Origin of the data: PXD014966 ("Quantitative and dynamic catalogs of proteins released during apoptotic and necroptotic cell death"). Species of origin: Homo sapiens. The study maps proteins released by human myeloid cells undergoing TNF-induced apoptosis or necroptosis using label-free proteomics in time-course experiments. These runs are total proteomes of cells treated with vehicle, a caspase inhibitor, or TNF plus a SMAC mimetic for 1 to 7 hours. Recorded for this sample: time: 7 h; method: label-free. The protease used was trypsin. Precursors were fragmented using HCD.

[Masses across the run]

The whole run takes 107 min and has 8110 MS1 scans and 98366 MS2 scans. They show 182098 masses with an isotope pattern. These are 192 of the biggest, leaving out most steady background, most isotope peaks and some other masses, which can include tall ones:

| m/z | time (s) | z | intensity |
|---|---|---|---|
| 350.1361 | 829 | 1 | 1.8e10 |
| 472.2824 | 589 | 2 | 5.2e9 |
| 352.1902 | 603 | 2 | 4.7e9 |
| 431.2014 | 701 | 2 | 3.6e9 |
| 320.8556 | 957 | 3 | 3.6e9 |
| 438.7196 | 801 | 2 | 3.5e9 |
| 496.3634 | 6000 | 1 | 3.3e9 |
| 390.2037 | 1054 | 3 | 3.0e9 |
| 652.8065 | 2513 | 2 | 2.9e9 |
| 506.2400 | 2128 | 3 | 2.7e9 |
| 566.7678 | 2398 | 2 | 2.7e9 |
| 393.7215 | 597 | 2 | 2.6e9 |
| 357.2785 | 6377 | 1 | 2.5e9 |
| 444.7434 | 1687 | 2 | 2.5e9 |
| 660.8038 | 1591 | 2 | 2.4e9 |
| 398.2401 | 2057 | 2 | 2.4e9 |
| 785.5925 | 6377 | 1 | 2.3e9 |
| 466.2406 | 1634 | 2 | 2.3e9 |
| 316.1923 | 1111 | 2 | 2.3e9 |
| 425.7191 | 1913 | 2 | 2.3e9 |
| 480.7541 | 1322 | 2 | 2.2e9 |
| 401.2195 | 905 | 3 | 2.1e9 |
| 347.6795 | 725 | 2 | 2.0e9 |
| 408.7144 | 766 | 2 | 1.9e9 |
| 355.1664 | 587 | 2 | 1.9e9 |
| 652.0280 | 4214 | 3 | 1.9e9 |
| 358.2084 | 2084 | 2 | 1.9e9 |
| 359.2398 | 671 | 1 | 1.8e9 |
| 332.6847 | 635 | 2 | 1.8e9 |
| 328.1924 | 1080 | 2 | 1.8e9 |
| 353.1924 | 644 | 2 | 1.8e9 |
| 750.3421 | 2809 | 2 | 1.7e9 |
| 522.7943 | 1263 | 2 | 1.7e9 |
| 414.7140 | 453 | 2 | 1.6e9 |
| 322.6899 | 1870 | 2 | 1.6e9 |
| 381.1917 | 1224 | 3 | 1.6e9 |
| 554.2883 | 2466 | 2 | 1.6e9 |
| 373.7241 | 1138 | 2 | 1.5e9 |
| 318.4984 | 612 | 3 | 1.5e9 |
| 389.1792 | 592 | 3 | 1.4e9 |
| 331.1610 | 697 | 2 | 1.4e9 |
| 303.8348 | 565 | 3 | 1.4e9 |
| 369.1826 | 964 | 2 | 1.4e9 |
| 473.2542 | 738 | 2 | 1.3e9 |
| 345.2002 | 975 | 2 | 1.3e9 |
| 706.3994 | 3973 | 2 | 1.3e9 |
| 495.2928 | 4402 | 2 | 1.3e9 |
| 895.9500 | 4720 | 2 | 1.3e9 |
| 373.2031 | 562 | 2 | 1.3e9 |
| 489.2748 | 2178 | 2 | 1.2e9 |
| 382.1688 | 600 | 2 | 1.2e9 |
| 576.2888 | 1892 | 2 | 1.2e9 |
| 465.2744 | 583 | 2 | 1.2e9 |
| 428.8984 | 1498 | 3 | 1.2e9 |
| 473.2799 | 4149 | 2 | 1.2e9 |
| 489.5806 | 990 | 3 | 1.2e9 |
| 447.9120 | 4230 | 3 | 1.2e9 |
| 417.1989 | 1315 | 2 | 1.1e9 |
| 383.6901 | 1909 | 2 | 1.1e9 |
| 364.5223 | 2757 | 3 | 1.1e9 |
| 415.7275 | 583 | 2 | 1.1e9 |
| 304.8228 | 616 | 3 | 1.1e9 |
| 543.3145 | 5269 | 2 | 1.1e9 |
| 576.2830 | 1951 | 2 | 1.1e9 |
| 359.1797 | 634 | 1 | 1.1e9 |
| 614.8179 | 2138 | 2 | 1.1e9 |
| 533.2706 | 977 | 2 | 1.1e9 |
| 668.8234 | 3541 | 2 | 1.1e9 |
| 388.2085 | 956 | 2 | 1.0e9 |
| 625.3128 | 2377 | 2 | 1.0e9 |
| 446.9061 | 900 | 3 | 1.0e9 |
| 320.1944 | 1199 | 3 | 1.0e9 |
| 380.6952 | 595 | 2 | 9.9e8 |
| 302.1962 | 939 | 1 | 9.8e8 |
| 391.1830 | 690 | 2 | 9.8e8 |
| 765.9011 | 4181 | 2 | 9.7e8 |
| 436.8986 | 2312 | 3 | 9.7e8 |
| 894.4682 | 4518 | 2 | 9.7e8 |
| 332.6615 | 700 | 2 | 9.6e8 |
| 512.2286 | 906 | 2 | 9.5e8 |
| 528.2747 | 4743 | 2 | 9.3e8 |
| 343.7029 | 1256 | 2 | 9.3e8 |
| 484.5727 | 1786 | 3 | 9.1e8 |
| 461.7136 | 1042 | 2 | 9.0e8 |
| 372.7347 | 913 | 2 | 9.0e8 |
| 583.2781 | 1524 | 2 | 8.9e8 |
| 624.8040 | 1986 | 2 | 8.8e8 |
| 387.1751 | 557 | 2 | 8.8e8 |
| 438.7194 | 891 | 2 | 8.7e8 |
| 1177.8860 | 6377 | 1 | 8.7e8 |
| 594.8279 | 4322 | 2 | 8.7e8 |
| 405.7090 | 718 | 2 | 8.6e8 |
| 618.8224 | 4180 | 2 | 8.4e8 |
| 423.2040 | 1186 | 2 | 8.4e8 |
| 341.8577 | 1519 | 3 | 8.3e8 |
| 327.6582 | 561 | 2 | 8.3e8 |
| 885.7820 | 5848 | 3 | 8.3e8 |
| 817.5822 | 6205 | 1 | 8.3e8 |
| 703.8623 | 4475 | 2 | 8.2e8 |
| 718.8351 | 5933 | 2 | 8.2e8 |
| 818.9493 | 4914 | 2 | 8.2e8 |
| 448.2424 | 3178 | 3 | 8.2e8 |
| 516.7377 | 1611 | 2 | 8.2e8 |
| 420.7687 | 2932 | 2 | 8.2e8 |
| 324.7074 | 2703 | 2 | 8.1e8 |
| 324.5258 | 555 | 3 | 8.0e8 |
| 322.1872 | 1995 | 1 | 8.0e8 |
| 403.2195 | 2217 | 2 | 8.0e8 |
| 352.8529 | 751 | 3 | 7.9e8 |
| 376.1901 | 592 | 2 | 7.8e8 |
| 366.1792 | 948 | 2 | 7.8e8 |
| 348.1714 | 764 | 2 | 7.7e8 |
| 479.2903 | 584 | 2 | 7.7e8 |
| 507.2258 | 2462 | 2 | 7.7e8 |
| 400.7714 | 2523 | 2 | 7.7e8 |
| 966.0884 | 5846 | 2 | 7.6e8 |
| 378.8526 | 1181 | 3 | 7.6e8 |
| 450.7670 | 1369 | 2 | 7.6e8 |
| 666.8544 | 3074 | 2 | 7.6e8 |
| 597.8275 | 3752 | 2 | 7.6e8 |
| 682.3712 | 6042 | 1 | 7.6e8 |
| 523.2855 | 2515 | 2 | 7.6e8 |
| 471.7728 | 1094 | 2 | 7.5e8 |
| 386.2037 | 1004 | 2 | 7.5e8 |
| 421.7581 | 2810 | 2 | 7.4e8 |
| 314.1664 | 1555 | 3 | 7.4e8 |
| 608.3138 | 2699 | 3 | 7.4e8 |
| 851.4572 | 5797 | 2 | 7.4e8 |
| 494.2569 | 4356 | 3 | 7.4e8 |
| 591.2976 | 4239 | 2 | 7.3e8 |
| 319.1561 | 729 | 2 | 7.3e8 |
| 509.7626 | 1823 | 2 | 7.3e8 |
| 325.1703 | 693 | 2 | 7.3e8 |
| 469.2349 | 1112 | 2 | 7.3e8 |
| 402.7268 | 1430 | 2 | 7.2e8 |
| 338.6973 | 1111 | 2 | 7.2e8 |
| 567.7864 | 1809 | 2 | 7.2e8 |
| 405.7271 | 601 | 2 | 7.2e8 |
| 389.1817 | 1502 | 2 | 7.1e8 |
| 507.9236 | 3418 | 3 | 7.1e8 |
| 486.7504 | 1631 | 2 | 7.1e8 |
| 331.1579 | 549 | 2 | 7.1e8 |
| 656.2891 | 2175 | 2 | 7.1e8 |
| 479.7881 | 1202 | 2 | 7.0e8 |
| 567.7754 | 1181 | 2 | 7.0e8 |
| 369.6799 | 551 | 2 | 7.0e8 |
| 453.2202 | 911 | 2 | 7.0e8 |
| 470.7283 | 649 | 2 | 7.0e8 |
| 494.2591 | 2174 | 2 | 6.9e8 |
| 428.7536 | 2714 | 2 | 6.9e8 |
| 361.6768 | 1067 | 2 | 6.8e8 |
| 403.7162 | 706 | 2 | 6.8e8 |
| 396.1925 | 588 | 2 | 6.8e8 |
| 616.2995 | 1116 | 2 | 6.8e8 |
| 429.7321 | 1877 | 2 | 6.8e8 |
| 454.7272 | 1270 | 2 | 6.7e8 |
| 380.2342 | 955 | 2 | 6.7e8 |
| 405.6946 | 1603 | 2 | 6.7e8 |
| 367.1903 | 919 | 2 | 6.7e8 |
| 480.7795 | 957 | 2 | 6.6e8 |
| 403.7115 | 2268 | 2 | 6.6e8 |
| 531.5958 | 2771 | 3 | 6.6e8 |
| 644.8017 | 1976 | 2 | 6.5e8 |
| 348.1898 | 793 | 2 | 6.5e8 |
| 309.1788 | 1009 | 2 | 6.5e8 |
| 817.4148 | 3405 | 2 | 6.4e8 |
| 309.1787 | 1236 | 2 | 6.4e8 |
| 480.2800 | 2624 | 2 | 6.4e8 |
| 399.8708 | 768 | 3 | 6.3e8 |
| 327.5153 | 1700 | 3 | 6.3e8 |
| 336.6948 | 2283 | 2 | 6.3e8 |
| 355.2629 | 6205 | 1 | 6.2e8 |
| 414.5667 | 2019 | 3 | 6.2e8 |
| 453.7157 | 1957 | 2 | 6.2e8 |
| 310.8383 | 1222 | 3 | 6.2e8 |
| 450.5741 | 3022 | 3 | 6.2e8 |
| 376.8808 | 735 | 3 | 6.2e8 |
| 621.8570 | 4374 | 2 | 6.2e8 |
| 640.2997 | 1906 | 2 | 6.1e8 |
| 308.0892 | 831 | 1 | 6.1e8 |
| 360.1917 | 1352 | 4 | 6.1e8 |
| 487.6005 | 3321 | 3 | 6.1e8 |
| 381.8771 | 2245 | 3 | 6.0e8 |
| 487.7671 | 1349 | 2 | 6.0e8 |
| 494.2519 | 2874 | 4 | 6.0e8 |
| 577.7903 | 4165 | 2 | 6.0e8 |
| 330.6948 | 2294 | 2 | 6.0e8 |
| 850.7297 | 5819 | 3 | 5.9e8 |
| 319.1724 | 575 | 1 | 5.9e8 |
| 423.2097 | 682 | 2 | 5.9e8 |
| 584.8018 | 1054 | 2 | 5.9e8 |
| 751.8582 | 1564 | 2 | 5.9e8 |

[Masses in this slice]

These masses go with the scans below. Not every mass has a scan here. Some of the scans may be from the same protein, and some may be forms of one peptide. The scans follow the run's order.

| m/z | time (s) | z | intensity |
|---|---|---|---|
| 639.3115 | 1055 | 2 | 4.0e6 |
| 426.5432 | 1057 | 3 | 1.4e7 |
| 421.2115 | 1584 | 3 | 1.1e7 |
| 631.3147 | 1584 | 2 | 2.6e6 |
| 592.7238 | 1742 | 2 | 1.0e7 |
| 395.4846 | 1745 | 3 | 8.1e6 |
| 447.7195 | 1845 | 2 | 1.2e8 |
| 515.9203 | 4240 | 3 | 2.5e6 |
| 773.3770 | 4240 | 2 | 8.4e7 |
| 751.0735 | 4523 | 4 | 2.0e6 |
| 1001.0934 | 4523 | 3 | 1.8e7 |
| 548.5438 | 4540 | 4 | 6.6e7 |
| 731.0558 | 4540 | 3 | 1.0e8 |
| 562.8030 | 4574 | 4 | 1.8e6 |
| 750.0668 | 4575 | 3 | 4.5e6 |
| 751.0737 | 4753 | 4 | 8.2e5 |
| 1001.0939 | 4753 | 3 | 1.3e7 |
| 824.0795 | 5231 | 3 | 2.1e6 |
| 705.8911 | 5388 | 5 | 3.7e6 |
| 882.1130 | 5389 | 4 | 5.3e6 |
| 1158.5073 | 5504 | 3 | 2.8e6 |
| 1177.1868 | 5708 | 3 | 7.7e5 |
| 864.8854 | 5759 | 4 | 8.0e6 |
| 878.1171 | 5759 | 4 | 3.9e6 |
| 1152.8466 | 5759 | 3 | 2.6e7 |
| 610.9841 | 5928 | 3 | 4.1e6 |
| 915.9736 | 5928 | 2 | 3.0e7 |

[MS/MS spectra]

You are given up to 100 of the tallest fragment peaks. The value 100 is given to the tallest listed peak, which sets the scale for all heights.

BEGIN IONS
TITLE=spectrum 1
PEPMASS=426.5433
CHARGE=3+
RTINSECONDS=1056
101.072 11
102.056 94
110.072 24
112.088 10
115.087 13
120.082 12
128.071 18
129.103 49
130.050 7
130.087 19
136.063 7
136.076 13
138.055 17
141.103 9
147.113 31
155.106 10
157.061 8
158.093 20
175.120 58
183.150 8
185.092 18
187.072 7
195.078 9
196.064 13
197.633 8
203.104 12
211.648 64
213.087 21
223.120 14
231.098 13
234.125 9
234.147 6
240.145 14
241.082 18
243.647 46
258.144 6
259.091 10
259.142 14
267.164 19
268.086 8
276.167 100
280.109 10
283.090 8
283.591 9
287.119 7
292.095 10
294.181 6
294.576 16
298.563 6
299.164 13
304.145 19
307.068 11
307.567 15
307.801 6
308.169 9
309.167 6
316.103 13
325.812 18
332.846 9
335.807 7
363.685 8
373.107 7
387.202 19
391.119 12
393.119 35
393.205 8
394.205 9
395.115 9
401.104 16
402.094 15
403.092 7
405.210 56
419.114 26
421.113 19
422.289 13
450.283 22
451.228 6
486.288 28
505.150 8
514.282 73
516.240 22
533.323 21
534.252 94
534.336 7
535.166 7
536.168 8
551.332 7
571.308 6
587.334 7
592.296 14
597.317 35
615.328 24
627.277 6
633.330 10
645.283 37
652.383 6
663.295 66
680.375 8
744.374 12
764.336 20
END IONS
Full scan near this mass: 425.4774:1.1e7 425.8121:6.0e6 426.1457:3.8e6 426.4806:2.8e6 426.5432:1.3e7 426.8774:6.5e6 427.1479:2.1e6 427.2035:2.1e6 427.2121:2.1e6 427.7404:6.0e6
Fragment annotation:
- 175.12: y1 +R
- 276.17: y2 +T
- 405.21: y3 +E
- 534.25: y4 +E
- 663.30: y5 +E
- 764.34: y6 +T
- 304.15: b2 +M(ox)R
- 514.28: b4 +PL
- 615.33: b5 +T
- 308.17: b5++
- 744.37: b6 +E
- 158.09: y1-NH3
- 259.14: y2-NH3
- 387.20: y3-H2O
- 516.24: y4-H2O
- 645.28: y5-H2O
- 240.15: b2-CH4SO
- 287.12: b2-NH3
- 450.28: b4-CH4SO
- 551.33: b5-CH4SO
- 597.32: b5-H2O
- 299.16: b5-H2O++
- 680.38: b6-CH4SO
- 363.69: b6-H2O++
- 486.29: a4
- 587.33: a5
- 102.06: imm. E
- 112.09: imm. R-NH3
Putative peptide: M(ox)RPLTEEETR (secure, 99%)

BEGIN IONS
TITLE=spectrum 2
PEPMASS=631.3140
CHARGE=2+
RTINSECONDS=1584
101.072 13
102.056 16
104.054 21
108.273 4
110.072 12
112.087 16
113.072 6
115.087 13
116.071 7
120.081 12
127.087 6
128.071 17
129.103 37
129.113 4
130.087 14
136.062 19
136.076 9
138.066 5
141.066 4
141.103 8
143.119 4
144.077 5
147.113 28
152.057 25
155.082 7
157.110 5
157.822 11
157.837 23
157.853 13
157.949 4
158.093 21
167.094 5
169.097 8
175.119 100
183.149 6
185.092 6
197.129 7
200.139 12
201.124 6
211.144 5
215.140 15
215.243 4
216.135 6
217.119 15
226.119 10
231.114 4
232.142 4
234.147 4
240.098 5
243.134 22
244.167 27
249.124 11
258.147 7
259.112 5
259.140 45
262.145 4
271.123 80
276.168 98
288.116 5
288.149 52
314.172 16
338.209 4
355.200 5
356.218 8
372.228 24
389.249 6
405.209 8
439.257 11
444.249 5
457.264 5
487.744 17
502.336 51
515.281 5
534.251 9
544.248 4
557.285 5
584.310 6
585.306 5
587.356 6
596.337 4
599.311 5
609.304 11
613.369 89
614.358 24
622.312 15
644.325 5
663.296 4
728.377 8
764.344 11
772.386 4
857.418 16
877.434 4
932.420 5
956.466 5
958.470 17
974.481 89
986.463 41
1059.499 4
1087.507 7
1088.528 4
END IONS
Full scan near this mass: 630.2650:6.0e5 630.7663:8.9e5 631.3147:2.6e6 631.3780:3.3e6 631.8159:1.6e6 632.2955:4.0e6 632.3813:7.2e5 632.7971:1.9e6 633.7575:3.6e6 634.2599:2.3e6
Against scan 1, this peptide measures about 15.99 Da lighter. Shared peaks include scan 1's y1, y2, y3, y4, y5 and y6. Moved by the same mass: scan 1's b2 to 288.15, b6 to 728.38.
Fragment annotation:
- 175.12: y1 +R
- 276.17: y2 +T
- 405.21: y3 +E
- 534.25: y4 +E
- 663.30: y5 +E
- 764.34: y6 +T
- 877.43: y7 +L
- 974.48: y8 +P
- 487.74: y8++
- 288.15: b2 +MR
- 728.38: b6
- 857.42: b7 +E
- 986.46: b8 +E
- 1087.51: b9 +T
- 157.11: y1-H2O
- 158.09: y1-NH3
- 259.14: y2-NH3
- 956.47: y8-H2O
- 557.29: y9-NH3++
- 271.12: b2-NH3
- 958.47: a8
- 622.31: prec-H2O++
- 183.15: int PL-CO
- 197.13: int LT-H2O
- 211.14: int PL
- 215.14: int LT
- 102.06: imm. E
- 104.05: imm. M
- 112.09: imm. R-NH3
- 129.11: imm. R
Putative peptide: MRPLTEEETR (secure, 99%)
Apparently also in the isolation window: EFTNQEAAEPK [z=2] - y1 147.11, y2 244.17, y4 444.25, y5 515.28, y6 644.33, y7 772.39

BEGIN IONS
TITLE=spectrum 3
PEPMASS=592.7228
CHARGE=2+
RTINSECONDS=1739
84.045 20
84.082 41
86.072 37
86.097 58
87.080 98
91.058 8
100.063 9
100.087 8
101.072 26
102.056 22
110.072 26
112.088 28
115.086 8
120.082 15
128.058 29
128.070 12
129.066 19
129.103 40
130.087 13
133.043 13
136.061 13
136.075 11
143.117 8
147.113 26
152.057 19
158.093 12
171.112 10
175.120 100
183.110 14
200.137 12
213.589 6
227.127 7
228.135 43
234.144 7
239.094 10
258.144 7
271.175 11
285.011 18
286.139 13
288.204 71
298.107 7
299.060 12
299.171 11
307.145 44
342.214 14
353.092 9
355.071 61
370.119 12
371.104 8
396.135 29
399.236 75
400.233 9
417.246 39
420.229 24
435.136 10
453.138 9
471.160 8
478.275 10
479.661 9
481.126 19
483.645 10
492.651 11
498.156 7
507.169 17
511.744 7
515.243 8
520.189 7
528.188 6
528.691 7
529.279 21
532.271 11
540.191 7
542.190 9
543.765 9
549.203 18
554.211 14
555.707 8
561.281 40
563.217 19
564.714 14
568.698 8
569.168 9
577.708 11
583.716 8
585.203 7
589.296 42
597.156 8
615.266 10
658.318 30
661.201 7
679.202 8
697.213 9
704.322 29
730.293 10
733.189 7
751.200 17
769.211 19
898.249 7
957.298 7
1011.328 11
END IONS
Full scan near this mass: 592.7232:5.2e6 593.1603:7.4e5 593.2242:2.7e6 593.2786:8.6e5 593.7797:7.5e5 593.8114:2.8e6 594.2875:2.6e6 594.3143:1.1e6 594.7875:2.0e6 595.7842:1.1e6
Fragment annotation:
- 175.12: y1 +R
- 288.20: y2 +L
- 417.25: y3 +E
- 532.27: y4 +D
- 589.30: y5 +G
- 704.32: y6 +D
- 528.69: y9++ +VAE(fe)
- 129.07: b2 +GA
- 228.14: b3 +V
- 299.17: b4 +A
- 481.13: b5 +E(fe)
- 158.09: y1-NH3
- 271.18: y2-NH3
- 399.24: y3-H2O
- 515.24: y4-NH3
- 101.07: a2
- 200.14: a3
- 583.72: prec-H2O++
- 84.05: imm. E-H2O
- 86.10: imm. L/I
- 102.06: imm. E
- 112.09: imm. R-NH3
Putative peptide: GAVAEDGDELR + an iron(III) ion in place of three protons (+52.911 Da) (site open) (probable, 90%)

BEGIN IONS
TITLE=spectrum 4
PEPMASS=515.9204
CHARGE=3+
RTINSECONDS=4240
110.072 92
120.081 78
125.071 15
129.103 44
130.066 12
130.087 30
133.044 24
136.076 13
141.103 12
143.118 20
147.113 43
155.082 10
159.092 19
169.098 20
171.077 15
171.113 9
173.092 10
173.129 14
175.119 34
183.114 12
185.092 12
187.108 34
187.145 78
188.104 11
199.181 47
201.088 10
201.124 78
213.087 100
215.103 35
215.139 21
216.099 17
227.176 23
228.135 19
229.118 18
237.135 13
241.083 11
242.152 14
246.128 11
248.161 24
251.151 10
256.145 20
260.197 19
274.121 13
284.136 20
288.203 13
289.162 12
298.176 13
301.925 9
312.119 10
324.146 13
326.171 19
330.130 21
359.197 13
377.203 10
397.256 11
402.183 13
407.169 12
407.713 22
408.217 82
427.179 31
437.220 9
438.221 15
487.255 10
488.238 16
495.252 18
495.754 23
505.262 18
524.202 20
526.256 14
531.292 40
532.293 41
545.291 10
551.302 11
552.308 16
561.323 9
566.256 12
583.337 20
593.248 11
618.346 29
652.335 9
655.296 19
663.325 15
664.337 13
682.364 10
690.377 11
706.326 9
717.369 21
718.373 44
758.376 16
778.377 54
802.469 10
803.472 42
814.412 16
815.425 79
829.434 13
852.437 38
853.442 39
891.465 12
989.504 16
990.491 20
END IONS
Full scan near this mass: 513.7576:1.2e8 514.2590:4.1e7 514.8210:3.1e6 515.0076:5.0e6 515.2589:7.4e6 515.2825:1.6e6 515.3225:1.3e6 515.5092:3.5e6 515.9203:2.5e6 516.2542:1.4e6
Fragment annotation:
- 147.11: y1 +K
- 248.16: y2 +T
- 377.20: y3 +E
- 505.26: y4 +Q
- 618.35: y5 +L
- 778.38: y6 +C(cam)
- 891.47: y7 +L
- 330.13: b3 +EEA
- 427.18: b4 +P
- 655.30: b6 +DI
- 129.10: y1-H2O
- 130.09: y1-NH3
- 487.26: y4-H2O
- 488.24: y4-NH3
- 241.08: b2-H2O
- 312.12: b3-H2O
- 524.20: b5-H2O
- 133.04: imm. C(cam)
Putative peptide: EEAPDILC(cam)LQETK (secure, 99%)

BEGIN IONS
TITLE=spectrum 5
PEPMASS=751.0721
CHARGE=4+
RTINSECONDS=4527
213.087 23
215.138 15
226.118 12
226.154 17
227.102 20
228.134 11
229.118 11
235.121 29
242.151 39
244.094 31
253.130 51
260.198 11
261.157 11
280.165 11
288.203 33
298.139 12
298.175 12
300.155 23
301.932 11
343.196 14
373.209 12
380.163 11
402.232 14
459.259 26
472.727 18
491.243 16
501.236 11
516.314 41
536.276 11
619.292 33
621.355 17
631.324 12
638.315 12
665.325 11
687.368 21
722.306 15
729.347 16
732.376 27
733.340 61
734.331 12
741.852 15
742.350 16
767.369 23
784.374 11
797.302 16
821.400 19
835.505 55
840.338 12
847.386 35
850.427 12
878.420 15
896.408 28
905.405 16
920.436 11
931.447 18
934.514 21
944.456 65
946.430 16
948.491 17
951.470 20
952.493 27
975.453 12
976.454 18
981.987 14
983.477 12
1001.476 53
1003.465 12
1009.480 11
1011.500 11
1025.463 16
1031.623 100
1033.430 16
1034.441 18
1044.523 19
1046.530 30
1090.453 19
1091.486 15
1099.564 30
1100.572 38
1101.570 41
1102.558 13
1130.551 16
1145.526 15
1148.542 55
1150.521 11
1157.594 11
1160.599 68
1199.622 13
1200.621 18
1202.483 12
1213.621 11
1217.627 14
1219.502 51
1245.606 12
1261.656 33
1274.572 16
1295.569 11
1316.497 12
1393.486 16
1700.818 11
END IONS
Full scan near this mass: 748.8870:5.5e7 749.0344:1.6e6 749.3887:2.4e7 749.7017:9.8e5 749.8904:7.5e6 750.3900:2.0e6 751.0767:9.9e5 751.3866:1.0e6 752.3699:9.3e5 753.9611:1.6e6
Fragment annotation:
- 402.23: y4
- 459.26: y5 +G
- 619.29: y6 +C(cam)
- 732.38: y7 +I
- 847.39: y8 +D
- 944.46: y9 +P
- 472.73: y9++
- 1001.48: y10 +G
- 501.24: y10++
- 1148.54: y11 +F
- 1295.57: y12 +M(ox)
- 1316.50: b12
- 797.30: b14++ +YN
- 983.48: y10-H2O
- 1130.55: y11-H2O
- 298.14: b3-H2O
Putative peptide: SLDQTDMHGDSEYNIM(ox)FGPDIC(cam)GPGTK (probable, 90%)

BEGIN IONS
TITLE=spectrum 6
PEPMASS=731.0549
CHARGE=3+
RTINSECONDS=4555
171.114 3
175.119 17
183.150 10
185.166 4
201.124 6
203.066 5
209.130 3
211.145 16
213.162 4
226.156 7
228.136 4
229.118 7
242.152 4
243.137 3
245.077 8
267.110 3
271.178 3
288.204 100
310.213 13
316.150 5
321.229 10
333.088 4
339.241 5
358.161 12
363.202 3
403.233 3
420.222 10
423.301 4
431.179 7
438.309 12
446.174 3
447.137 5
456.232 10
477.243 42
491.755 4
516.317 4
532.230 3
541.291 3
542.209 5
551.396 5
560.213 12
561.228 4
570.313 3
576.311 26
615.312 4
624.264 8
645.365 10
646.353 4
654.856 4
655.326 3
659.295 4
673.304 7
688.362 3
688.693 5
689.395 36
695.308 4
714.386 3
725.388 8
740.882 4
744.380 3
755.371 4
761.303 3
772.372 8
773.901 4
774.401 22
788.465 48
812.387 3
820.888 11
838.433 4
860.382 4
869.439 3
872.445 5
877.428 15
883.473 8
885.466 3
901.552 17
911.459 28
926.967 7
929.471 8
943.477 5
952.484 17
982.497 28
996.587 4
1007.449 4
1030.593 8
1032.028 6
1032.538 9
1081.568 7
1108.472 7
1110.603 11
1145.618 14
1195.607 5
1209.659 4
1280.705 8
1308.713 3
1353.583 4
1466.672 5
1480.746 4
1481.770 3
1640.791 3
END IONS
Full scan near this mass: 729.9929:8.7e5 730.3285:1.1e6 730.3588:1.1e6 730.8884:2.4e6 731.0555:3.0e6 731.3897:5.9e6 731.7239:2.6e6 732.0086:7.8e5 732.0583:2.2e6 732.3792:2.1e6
Fragment annotation:
- 175.12: y1 +R
- 288.20: y2 +L
- 403.23: y3 +D
- 516.32: y4 +I
- 645.37: y5 +E
- 774.40: y6 +E
- 911.46: y7 +H
- 456.23: y7++
- 982.50: y8 +A
- 491.76: y8++
- 1081.57: y9 +V
- 541.29: y9++
- 1195.61: y10 +N
- 1308.71: y11 +L
- 654.86: y11++
- 1480.75: y13 +GD
- 740.88: y13++
- 1640.79: y14 +C(cam)
- 820.89: y14++
- 877.43: y15++ +L
- 926.97: y16++ +V
- 1032.03: y18++ +PL
- 688.36: y18+++
- 226.16: b2 +KP
- 339.24: b3 +L
- 438.31: b4 +V
- 551.40: b5 +L
- 883.47: b8 +C(cam)GD
- 1110.60: b10 +LN
- 1209.66: b11 +V
- 1280.71: b12 +A
- 773.90: b14++ +HE
- 838.43: b15++ +E
- 952.48: b17++ +ID
- 271.18: y2-NH3
- 812.39: y14-NH3++
- 209.13: b2-NH3
- 321.23: b3-H2O
- 211.15: b4-NH3++
- 943.48: b17-H2O++
- 725.39: prec-NH3+++
- 171.11: int VA
- 185.17: int LV-CO
- 201.12: int DL-CO
- 213.16: int LV
- 228.14: int LN
- 229.12: int DL
- 243.14: int EI
- 267.11: int HE
- 310.21: int PLV
- 333.09: int C(cam)GD
- 358.16: int EID
- 423.30: int PLVL
- 446.17: int LC(cam)GD
- 688.69: y18+++ isotope
- 1032.54: y18++ isotope
Putative peptide: KPLVLC(cam)GDLNVAHEEIDLR (secure, 99%)

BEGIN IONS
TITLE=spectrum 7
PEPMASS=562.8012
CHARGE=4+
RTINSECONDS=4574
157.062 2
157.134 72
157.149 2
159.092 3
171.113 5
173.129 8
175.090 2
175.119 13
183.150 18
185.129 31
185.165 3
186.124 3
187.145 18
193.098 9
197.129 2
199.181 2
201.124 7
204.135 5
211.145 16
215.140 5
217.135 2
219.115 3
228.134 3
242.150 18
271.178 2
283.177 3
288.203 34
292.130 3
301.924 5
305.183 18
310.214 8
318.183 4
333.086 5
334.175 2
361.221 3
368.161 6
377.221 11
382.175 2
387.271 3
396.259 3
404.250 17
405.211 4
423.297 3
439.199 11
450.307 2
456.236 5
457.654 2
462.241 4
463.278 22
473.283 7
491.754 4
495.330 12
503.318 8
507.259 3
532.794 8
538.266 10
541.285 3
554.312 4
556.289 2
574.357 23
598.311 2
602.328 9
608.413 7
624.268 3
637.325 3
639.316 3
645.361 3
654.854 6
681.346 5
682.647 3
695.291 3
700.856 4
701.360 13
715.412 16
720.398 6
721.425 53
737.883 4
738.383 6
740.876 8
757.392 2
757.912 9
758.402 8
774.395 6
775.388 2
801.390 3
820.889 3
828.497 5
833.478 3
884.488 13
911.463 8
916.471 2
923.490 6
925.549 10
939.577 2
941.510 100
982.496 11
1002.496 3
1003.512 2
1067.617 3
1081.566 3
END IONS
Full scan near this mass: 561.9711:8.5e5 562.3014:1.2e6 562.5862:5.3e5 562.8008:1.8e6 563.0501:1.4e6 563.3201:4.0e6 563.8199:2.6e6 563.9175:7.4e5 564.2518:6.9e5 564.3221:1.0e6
Compared with scan 6, the neutral mass is about 57.03 Da heavier. The peaks in common include scan 6's y7++, y8, y8++, y9, y9++, y11++, y13++ and y14++. Shifted by that mass: scan 6's b4 to 495.33, b5 to 608.41.
Fragment annotation:
- 175.12: y1 +R
- 288.20: y2 +L
- 645.36: y5 +EID
- 774.40: y6 +E
- 911.46: y7 +H
- 456.24: y7++
- 982.50: y8 +A
- 491.75: y8++
- 1081.57: y9 +V
- 541.29: y9++
- 598.31: y10++ +N
- 654.85: y11++ +L
- 740.88: y13++ +GD
- 820.89: y14++ +C(cam)
- 186.12: b1 +(cam)-K
- 283.18: b2 +P
- 396.26: b3 +L
- 495.33: b4 +V
- 608.41: b5 +L
- 923.49: b16++
- 271.18: y2-NH3
- 462.24: b8-NH3++
Putative peptide: (cam)-KPLVLC(cam)GDLNVAHEEIDLR (probable, 85%); K(cam)PLVLC(cam)GDLNVAHEEIDLR (outside chance, 5%)

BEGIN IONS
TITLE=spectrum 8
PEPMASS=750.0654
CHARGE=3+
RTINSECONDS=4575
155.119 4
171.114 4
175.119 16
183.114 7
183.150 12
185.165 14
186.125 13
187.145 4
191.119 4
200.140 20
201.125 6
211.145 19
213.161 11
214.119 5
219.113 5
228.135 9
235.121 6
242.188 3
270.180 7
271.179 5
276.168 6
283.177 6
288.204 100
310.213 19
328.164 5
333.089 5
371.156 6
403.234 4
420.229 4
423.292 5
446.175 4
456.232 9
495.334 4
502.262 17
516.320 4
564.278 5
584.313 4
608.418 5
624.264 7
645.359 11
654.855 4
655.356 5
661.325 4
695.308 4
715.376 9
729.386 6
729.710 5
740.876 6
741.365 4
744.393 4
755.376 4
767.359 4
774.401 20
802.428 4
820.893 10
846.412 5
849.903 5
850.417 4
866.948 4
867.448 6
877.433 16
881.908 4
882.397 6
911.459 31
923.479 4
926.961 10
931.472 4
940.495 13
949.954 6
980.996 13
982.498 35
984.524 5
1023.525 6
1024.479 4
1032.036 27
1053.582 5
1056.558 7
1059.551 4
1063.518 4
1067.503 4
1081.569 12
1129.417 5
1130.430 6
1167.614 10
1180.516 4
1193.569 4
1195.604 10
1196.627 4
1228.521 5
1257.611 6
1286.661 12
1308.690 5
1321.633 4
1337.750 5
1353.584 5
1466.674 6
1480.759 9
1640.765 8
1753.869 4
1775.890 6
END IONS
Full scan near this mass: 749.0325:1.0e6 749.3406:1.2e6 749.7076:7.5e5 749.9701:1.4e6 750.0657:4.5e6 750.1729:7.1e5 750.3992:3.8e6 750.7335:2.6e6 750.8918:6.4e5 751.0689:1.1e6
Same neutral mass as scan 7, in a different charge state and at about the same time. The peaks in common include that scan's y6, y7, y7++, y8, y9, y11++, y13++ and y14++.
Fragment annotation:
- 175.12: y1 +R
- 288.20: y2 +L
- 403.23: y3 +D
- 516.32: y4 +I
- 645.36: y5 +E
- 774.40: y6 +E
- 911.46: y7 +H
- 456.23: y7++
- 982.50: y8 +A
- 1081.57: y9 +V
- 1195.60: y10 +N
- 1308.69: y11 +L
- 654.86: y11++
- 1480.76: y13 +GD
- 740.88: y13++
- 1640.77: y14 +C(cam)
- 820.89: y14++
- 1753.87: y15 +L
- 877.43: y15++
- 926.96: y16++ +V
- 1032.04: y18++ +PL
- 186.13: b1 +(cam)-K
- 283.18: b2 +P
- 495.33: b4 +LV
- 608.42: b5 +L
- 940.50: b8 +C(cam)GD
- 1053.58: b9 +L
- 1167.61: b10 +N
- 584.31: b10++
- 1337.75: b12 +VA
- 802.43: b14++ +HE
- 866.95: b15++ +E
- 923.48: b16++ +I
- 981.00: b17++ +D
- 271.18: y2-NH3
- 1023.53: y18-NH3++
- 729.39: b13-NH3++
- 744.39: prec-NH3+++
- 171.11: int VA
- 183.15: int PL-CO
- 185.17: int LV-CO
- 200.14: int LN-CO
- 211.15: int PL
- 213.16: int LV
- 214.12: int NV
- 228.14: int LN
- 310.21: int PLV
- 333.09: int C(cam)GD
- 446.18: int LC(cam)GD
- 655.36: y11++ isotope
- 867.45: b15++ isotope
Putative peptide: (cam)-KPLVLC(cam)GDLNVAHEEIDLR (favoured, 80%); K(cam)PLVLC(cam)GDLNVAHEEIDLR (outside chance, 10%)

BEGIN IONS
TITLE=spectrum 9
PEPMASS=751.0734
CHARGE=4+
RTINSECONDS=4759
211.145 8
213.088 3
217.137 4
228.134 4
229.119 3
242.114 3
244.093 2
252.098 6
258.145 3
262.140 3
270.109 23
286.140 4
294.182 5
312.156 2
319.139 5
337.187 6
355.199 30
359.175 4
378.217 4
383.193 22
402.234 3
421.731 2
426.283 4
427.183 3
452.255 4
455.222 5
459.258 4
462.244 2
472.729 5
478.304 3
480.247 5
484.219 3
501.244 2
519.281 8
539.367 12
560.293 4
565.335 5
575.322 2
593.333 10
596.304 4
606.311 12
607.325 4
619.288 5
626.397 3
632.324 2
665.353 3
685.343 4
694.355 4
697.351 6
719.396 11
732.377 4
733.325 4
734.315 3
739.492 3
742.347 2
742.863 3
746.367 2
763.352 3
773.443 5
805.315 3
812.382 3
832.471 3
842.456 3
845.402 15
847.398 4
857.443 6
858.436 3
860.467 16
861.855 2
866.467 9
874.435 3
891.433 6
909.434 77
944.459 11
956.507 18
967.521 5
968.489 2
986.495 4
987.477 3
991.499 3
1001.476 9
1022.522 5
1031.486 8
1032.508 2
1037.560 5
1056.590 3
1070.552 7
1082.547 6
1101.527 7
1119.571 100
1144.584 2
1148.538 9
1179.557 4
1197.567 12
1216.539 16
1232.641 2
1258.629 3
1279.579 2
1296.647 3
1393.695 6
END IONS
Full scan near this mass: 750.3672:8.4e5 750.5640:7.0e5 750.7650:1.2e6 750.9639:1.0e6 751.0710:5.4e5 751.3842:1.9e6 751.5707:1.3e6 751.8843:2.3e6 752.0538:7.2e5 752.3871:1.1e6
Same precursor as scan 5, but 4 min later. A modification may sit on another residue here, which would move the fragments between the two sites. Recurring here: that scan's y6, y7, y8, y9, y9++, y10, y10++ and y11.
Fragment annotation:
- 402.23: y4
- 459.26: y5 +G
- 619.29: y6 +C(cam)
- 732.38: y7 +I
- 847.40: y8 +D
- 944.46: y9 +P
- 472.73: y9++
- 1001.48: y10 +G
- 501.24: y10++
- 1148.54: y11 +F
- 1279.58: y12 +M
- 805.32: b14++
- 861.86: b15++ +I
- 427.18: b4-NH3
Putative peptide: SLDQTDM(ox)HGDSEYNIMFGPDIC(cam)GPGTK (probable, 85%)

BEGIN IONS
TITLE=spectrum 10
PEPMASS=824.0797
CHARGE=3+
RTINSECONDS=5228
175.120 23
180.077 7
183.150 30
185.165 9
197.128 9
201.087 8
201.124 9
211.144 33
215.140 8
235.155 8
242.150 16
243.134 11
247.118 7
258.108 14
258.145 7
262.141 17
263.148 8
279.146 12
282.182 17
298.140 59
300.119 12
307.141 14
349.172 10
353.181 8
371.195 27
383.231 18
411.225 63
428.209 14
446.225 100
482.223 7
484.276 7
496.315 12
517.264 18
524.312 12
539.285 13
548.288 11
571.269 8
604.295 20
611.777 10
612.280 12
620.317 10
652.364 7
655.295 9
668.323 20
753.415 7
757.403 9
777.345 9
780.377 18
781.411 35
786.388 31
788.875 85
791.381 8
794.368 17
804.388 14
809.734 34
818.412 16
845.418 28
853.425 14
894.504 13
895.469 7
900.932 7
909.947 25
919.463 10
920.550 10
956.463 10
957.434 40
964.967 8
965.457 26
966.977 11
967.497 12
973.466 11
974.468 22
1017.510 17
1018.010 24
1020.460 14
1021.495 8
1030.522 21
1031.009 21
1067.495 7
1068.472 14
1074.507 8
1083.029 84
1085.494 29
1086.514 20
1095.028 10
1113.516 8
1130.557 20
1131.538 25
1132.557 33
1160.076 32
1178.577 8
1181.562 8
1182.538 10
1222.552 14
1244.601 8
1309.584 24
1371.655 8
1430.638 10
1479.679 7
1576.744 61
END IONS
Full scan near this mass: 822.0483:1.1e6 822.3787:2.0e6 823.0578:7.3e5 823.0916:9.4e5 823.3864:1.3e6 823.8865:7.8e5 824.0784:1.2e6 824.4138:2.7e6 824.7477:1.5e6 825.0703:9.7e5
Fragment annotation:
- 262.14: y2 +DK
- 349.17: y3 +S
- 446.23: y4 +P
- 517.26: y5 +A
- 604.30: y6 +S
- 794.37: y7 +W(kyn)
- 957.43: y8 +Y
- 1085.49: y9 +Q
- 1222.55: y10 +H
- 611.78: y10++
- 1309.58: y11 +S
- 655.30: y11++
- 1479.68: y13 +GL
- 1576.74: y14 +P
- 788.88: y14++
- 845.42: y15++ +L
- 909.95: y16++ +E
- 1095.03: y19++ +ELQ
- 1130.56: y20++ +A
- 786.39: y21+++ +P
- 211.14: b2 +LP
- 282.18: b3 +A
- 411.23: b4 +E
- 524.31: b5 +L
- 652.36: b6 +Q
- 781.41: b7 +E
- 894.50: b8 +L
- 757.40: b14++
- 777.35: y7-NH3
- 1068.47: y9-NH3
- 900.93: y16-H2O++
- 964.97: y17-H2O++
- 965.46: y17-NH3++
- 1021.50: y18-H2O++
- 1086.51: y19-NH3++
- 183.15: a2
- 383.23: a4
- 496.32: a5
- 753.42: a7
- 818.41: prec-NH3+++
- 201.09: int AE
- 201.12: int LS
- 215.14: int EL-CO
- 242.15: int LQ
- 243.13: int EL
- 258.11: int QE
- 258.15: int GLS
- 298.14: int PAE
- 300.12: int PSD
- 353.18: int ELQ-H2O
- 371.20: int ELQ
- 484.28: int LQEL
- 539.29: int PAELQ
- 620.32: int PGLSHQ
- 668.32: int PAELQE
- 612.28: y10++ isotope
Putative peptide: LPAELQELPGLSHQYW(kyn)SAPSDK (probable, 90%)

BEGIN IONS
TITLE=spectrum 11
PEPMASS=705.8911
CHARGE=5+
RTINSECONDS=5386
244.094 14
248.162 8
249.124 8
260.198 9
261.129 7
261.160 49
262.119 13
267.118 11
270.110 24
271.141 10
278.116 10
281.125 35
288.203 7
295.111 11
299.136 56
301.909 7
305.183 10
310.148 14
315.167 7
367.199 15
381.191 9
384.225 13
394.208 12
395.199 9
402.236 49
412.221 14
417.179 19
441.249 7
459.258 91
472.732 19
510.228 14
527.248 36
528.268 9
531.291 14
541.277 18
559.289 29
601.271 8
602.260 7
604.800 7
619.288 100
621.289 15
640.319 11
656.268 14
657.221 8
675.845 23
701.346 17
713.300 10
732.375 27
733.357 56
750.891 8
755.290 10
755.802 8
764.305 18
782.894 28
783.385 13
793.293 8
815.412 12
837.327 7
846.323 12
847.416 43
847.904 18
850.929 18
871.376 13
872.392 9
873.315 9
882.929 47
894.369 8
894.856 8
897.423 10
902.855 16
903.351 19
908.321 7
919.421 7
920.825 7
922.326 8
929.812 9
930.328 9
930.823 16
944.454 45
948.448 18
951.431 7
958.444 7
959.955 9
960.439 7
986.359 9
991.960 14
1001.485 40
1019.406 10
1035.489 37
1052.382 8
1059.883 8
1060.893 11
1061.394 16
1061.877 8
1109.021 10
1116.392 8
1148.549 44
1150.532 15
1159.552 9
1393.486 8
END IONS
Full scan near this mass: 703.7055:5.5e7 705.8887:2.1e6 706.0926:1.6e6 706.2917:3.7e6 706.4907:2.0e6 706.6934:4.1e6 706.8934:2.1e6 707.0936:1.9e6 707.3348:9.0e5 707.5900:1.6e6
Against scan 9, this peptide measures about 524.15 Da heavier. The peaks in common include scan 9's y4, y5, y6, y7, y9, y9++, y10 and y11.
Fragment annotation:
- 248.16: y2 +TK
- 305.18: y3 +G
- 402.24: y4 +P
- 459.26: y5 +G
- 619.29: y6 +C(cam)
- 310.15: y6++
- 732.38: y7 +I
- 944.45: y9 +PD
- 472.73: y9++
- 1001.49: y10 +G
- 1148.55: y11 +F
- 951.43: y17++
- 837.33: y22+++
- 261.16: b2 +LF
- 559.29: b5 +PNS
- 755.29: b13++
- 384.23: y4-H2O
- 441.25: y5-H2O
- 601.27: y6-H2O
- 602.26: y6-NH3
- 541.28: b5-H2O
- 531.29: a5
- 270.11: int GPD
- 281.13: int PNS-H2O
- 299.14: int PNS
- 315.17: int NSL
- 412.22: int PNSL
- 417.18: int FGPD
- 527.25: int PNSLD
Putative peptide: LFPNSLDQTDMHGDSEYNIM(ox)FGPDIC(cam)GPGTK plus an iron(III) ion in place of three protons (+52.911 Da), site not determined (probable, 85%); LFPNSLDQTDM(ox)HGDSEYNIMFGPDIC(cam)GPGTK plus an iron(III) ion in place of three protons (+52.911 Da), site not determined (outside chance, 5%)

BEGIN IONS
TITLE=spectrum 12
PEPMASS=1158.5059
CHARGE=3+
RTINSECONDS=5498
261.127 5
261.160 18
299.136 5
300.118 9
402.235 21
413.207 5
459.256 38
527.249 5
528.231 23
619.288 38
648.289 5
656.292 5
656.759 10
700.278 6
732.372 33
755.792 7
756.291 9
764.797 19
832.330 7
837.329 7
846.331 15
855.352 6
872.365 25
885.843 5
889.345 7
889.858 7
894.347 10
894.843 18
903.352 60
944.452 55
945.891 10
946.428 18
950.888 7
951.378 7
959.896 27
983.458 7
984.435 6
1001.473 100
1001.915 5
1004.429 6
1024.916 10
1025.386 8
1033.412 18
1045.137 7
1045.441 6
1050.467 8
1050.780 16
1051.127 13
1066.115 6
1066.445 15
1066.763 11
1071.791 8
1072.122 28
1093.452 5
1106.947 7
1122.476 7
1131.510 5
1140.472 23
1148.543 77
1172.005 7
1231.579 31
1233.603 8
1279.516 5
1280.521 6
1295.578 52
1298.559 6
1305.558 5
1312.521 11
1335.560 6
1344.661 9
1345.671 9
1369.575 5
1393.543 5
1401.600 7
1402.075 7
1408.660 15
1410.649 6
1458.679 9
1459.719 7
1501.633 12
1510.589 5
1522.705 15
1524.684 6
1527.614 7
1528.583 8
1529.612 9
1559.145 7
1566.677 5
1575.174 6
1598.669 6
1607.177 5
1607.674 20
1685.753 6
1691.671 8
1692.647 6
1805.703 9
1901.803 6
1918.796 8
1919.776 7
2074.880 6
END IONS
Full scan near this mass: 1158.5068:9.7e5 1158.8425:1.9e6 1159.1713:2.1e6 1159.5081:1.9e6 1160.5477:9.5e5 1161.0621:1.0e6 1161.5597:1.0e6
Fragment annotation:
- 402.24: y4
- 459.26: y5 +G
- 619.29: y6 +C(cam)
- 732.37: y7 +I
- 944.45: y9 +PD
- 1001.47: y10 +G
- 1148.54: y11 +F
- 1295.58: y12 +M(ox)
- 648.29: y12++
- 1408.66: y13 +I
- 1522.71: y14 +N
- 1501.63: y27++
- 1607.18: y29++ +PN
- 1071.79: y29+++
- 261.16: b2 +LF
- 983.46: y10-H2O
- 1131.51: y11-NH3
- 1231.58: y12-CH4SO
- 1344.66: y13-CH4SO
- 1575.17: y29-CH4SO++
- 1598.67: y29-NH3++
- 1024.92: b18-NH3++
- 261.13: int IM(ox)
- 299.14: int PNS
- 527.25: int PNSLD
- 656.29: int PNSLDQ(deam)
- 1072.12: y29+++ isotope
- 1345.67: y13-CH4SO isotope
Putative peptide: LFPNSLDQ(deam)TDMHGDSEYNIM(ox)FGPDIC(cam)GPGTK (uncertain, 50%); LFPN(deam)SLDQTDMHGDSEYNIM(ox)FGPDIC(cam)GPGTK (outside chance, 25%); LFPNSLDQTDMHGDSEYN(deam)IM(ox)FGPDIC(cam)GPGTK (outside chance, 5%)

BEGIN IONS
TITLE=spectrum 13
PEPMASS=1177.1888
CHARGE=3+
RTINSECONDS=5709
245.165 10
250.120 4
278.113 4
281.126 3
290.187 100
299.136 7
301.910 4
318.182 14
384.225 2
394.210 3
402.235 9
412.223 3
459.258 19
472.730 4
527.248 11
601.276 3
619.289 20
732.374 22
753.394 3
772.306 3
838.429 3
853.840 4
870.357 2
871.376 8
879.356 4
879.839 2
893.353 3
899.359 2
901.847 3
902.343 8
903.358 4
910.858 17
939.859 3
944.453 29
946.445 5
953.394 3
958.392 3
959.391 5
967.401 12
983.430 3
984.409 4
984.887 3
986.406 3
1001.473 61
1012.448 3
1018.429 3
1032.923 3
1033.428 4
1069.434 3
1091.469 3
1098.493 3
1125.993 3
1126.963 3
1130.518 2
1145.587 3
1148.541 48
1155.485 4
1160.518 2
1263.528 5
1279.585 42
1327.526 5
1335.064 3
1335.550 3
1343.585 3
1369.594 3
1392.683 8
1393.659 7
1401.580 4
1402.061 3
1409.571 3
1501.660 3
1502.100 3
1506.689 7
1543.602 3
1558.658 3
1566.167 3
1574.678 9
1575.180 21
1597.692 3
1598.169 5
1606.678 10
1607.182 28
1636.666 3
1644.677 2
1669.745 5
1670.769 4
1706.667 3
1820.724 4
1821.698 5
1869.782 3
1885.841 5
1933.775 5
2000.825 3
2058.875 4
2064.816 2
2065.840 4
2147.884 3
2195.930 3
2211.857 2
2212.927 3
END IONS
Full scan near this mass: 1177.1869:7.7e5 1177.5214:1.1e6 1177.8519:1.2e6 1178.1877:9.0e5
Fragment annotation: none
Putative peptide: unidentified

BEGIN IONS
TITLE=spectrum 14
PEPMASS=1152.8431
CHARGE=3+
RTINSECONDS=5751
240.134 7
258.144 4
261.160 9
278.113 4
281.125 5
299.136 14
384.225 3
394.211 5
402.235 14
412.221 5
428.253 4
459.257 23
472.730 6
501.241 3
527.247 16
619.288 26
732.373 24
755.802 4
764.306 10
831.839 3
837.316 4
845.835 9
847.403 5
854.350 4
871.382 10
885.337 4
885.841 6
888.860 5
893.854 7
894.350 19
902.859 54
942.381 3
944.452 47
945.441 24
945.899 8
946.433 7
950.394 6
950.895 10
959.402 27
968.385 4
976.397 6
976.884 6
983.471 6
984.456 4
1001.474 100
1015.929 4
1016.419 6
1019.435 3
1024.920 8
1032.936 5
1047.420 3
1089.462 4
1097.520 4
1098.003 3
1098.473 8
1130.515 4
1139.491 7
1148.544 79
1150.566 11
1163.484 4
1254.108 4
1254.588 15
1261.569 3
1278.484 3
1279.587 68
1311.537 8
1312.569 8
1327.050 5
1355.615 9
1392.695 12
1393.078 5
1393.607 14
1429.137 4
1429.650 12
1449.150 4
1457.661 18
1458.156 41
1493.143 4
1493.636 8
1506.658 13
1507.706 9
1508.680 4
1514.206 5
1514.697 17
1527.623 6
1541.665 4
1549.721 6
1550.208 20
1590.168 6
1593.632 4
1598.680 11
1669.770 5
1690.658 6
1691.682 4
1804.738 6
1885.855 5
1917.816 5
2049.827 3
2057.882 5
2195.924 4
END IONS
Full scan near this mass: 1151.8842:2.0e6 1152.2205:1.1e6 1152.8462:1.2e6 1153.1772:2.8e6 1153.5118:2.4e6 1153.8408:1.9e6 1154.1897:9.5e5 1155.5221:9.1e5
Against scan 11, the neutral mass is about 68.91 Da lighter. Recurring here: that scan's y4, y5, y6, y7, y9, y9++, y10 and y11.
Fragment annotation:
- 402.24: y4
- 459.26: y5 +G
- 619.29: y6 +C(cam)
- 732.37: y7 +I
- 847.40: y8 +D
- 944.45: y9 +P
- 472.73: y9++
- 1001.47: y10 +G
- 501.24: y10++
- 1148.54: y11 +F
- 1279.59: y12 +M
- 1669.77: y15 +YNI
- 1885.86: y17 +SE
- 2057.88: y19 +GD
- 1393.08: y25++
- 1493.14: y27++ +SL
- 1598.68: y29++ +PN
- 261.16: b2 +LF
- 1032.94: b18++
- 384.23: y4-H2O
- 983.47: y10-H2O
- 984.46: y10-NH3
- 1261.57: y12-H2O
- 1327.05: y24-NH3++
- 1590.17: y29-NH3++
- 278.11: int YN
- 281.13: int PNS-H2O
- 299.14: int PNS
- 412.22: int PNSL
- 527.25: int PNSLD
- 1493.64: y27++ isotope
Putative peptide: LFPNSLDQTDMHGDSEYNIMFGPDIC(cam)GPGTK (secure, 99%)

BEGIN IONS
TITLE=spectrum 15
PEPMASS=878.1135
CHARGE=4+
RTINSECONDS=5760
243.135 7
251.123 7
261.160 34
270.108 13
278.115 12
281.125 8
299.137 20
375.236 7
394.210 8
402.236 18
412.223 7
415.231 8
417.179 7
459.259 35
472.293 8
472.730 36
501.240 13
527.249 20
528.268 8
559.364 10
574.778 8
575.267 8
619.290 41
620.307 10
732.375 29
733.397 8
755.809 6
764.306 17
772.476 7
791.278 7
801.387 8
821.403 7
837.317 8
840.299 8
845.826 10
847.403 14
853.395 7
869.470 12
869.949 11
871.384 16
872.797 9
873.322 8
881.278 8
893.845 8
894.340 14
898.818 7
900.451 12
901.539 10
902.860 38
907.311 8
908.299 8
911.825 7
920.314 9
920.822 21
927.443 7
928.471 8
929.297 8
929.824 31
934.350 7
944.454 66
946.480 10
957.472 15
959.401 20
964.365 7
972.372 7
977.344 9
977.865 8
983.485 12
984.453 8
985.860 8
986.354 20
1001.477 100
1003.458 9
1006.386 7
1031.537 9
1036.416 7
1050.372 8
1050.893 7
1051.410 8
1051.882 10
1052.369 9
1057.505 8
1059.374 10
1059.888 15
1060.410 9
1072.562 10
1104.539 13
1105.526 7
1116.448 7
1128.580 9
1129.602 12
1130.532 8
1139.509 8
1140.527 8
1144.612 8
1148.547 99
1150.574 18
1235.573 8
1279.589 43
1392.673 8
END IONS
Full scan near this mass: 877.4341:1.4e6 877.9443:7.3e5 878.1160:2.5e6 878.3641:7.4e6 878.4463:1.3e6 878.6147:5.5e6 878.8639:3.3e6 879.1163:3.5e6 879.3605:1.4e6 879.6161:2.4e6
Fragment annotation:
- 402.24: y4
- 459.26: y5 +G
- 619.29: y6 +C(cam)
- 732.38: y7 +I
- 847.40: y8 +D
- 944.45: y9 +P
- 472.73: y9++
- 1001.48: y10 +G
- 501.24: y10++
- 1148.55: y11 +F
- 574.78: y11++
- 1279.59: y12 +M
- 1392.67: y13 +I
- 1051.41: y28+++
- 261.16: b2 +LF
- 984.45: y10-NH3
- 1130.53: y11-H2O
- 911.83: b16-H2O++
- 1050.89: b18-NH3++
- 270.11: int GPD
- 278.12: int YN
- 281.13: int PNS-H2O
- 299.14: int PNS
- 412.22: int PNSL
- 417.18: int FGPD
Putative peptide: LFPNSLDQTDMHGDSEYNIMFGPDIC(cam)GPGTK + an iron(III) ion in place of three protons (+52.911 Da) (site open) (uncertain, 40%)

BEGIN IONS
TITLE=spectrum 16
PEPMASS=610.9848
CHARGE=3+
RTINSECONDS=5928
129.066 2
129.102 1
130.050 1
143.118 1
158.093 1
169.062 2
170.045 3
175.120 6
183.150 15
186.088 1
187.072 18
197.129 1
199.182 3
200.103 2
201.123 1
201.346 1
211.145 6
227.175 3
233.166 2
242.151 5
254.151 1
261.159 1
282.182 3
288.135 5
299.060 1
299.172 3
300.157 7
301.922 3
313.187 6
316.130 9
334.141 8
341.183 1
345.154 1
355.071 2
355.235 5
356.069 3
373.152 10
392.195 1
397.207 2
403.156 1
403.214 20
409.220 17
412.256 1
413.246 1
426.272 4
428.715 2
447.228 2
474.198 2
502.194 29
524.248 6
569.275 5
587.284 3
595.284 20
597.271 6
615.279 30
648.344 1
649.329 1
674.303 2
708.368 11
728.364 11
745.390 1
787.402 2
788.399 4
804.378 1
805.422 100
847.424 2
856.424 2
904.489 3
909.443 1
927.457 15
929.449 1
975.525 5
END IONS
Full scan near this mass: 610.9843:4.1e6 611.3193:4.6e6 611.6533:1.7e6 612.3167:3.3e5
Fragment annotation:
- 175.12: y1 +R
- 409.22: y3 +SF
- 524.25: y4 +D
- 595.28: y5 +A
- 708.37: y6 +L
- 805.42: y7 +P
- 403.21: y7++
- 904.49: y8 +V
- 975.53: y9 +A
- 169.06: b2 +(pyro)-QG
- 316.13: b3 +F
- 373.15: b4 +G
- 502.19: b5 +E
- 615.28: b6 +L
- 728.36: b7 +L
- 856.42: b8 +Q
- 927.46: b9 +A
- 158.09: y1-NH3
- 392.20: y3-NH3
- 788.40: y7-NH3
- 597.27: b6-H2O
- 909.44: b9-H2O
- 288.14: a3
- 345.15: a4
- 474.20: a5
- 587.28: a6
- 183.15: int PL-CO
- 187.07: int GE
- 197.13: int VP
- 199.18: int LL-CO
- 200.10: int QA
- 211.15: int PL
- 227.18: int LL
- 242.15: int LQ
- 282.18: int PLA
- 299.17: int QAV
- 300.16: int GEL
- 313.19: int LQA
- 334.14: int FGE
- 355.24: int LLQ
- 397.21: int PLAD
- 412.26: int LQAV
- 426.27: int LLQA
- 447.23: int FGEL
Putative peptide: (pyro)-QGFGELLQAVPLADSFR (secure, 99%)

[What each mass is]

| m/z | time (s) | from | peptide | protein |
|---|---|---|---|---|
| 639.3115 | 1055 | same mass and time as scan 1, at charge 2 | M(ox)RPLTEEETR | NIP7 |
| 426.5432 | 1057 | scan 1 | M(ox)RPLTEEETR | NIP7 |
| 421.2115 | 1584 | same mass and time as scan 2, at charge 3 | MRPLTEEETR | NIP7 |
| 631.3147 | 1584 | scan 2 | MRPLTEEETR | NIP7 |
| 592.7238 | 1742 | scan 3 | GAVAEDGDELR with an iron(III) ion in place of three protons (+52.911 Da); the site is not settled | APEX1 |
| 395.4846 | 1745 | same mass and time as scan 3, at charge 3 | GAVAEDGDELR + an iron(III) ion in place of three protons (+52.911 Da) (site open) | APEX1 |
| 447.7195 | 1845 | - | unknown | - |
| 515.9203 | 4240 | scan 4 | EEAPDILC(cam)LQETK | APEX1 |
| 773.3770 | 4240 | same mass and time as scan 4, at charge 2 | EEAPDILC(cam)LQETK | APEX1 |
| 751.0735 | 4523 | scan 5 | SLDQTDMHGDSEYNIM(ox)FGPDIC(cam)GPGTK | CALR |
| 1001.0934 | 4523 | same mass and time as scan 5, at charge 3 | SLDQTDMHGDSEYNIM(ox)FGPDIC(cam)GPGTK | CALR |
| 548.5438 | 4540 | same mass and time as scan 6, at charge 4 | KPLVLC(cam)GDLNVAHEEIDLR | APEX1 |
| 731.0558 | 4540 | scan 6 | KPLVLC(cam)GDLNVAHEEIDLR | APEX1 |
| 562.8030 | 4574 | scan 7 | (cam)-KPLVLC(cam)GDLNVAHEEIDLR (site uncertain) | APEX1 |
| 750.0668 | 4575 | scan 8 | (cam)-KPLVLC(cam)GDLNVAHEEIDLR (site uncertain) | APEX1 |
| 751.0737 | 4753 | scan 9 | SLDQTDM(ox)HGDSEYNIMFGPDIC(cam)GPGTK | CALR |
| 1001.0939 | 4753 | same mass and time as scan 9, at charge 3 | SLDQTDM(ox)HGDSEYNIMFGPDIC(cam)GPGTK | CALR |
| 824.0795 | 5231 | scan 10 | LPAELQELPGLSHQYW(kyn)SAPSDK | APEX1 |
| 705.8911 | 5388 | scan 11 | LFPNSLDQTDMHGDSEYNIM(ox)FGPDIC(cam)GPGTK with an iron(III) ion in place of three protons (+52.911 Da); the site is not settled (site uncertain) | CALR |
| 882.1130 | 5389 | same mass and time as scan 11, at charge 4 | LFPNSLDQTDMHGDSEYNIM(ox)FGPDIC(cam)GPGTK, carrying an iron(III) ion in place of three protons (+52.911 Da) at an undetermined site (site uncertain) | CALR |
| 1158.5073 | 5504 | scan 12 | LFPNSLDQ(deam)TDMHGDSEYNIM(ox)FGPDIC(cam)GPGTK (only a guess) | CALR, if the peptide is right |
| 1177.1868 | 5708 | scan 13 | unknown | - |
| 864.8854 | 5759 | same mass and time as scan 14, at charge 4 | LFPNSLDQTDMHGDSEYNIMFGPDIC(cam)GPGTK | CALR |
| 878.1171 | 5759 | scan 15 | LFPNSLDQTDMHGDSEYNIMFGPDIC(cam)GPGTK, carrying an iron(III) ion in place of three protons (+52.911 Da) at an undetermined site (only a guess) | CALR, if the peptide is right |
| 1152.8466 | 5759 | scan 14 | LFPNSLDQTDMHGDSEYNIMFGPDIC(cam)GPGTK | CALR |
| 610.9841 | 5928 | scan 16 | (pyro)-QGFGELLQAVPLADSFR | APEX1 |
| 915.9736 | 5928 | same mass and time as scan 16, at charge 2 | (pyro)-QGFGELLQAVPLADSFR | APEX1 |

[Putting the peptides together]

- Scans 3, 4, 6, 7, 8, 10 and 16: 5 peptides of DNA repair nuclease/redox regulator APEX1 (APEX1, P27695). These scans cover residues 8-18, 86-98, 104-125, 203-221 and 238-254 of its 318 residues.
- Scans 5, 9, 11 and 14: 2 peptides of Calreticulin (CALR, P27797). These scans cover residues 112-142 of its 417 residues. Scans 12 and 15 may belong here too.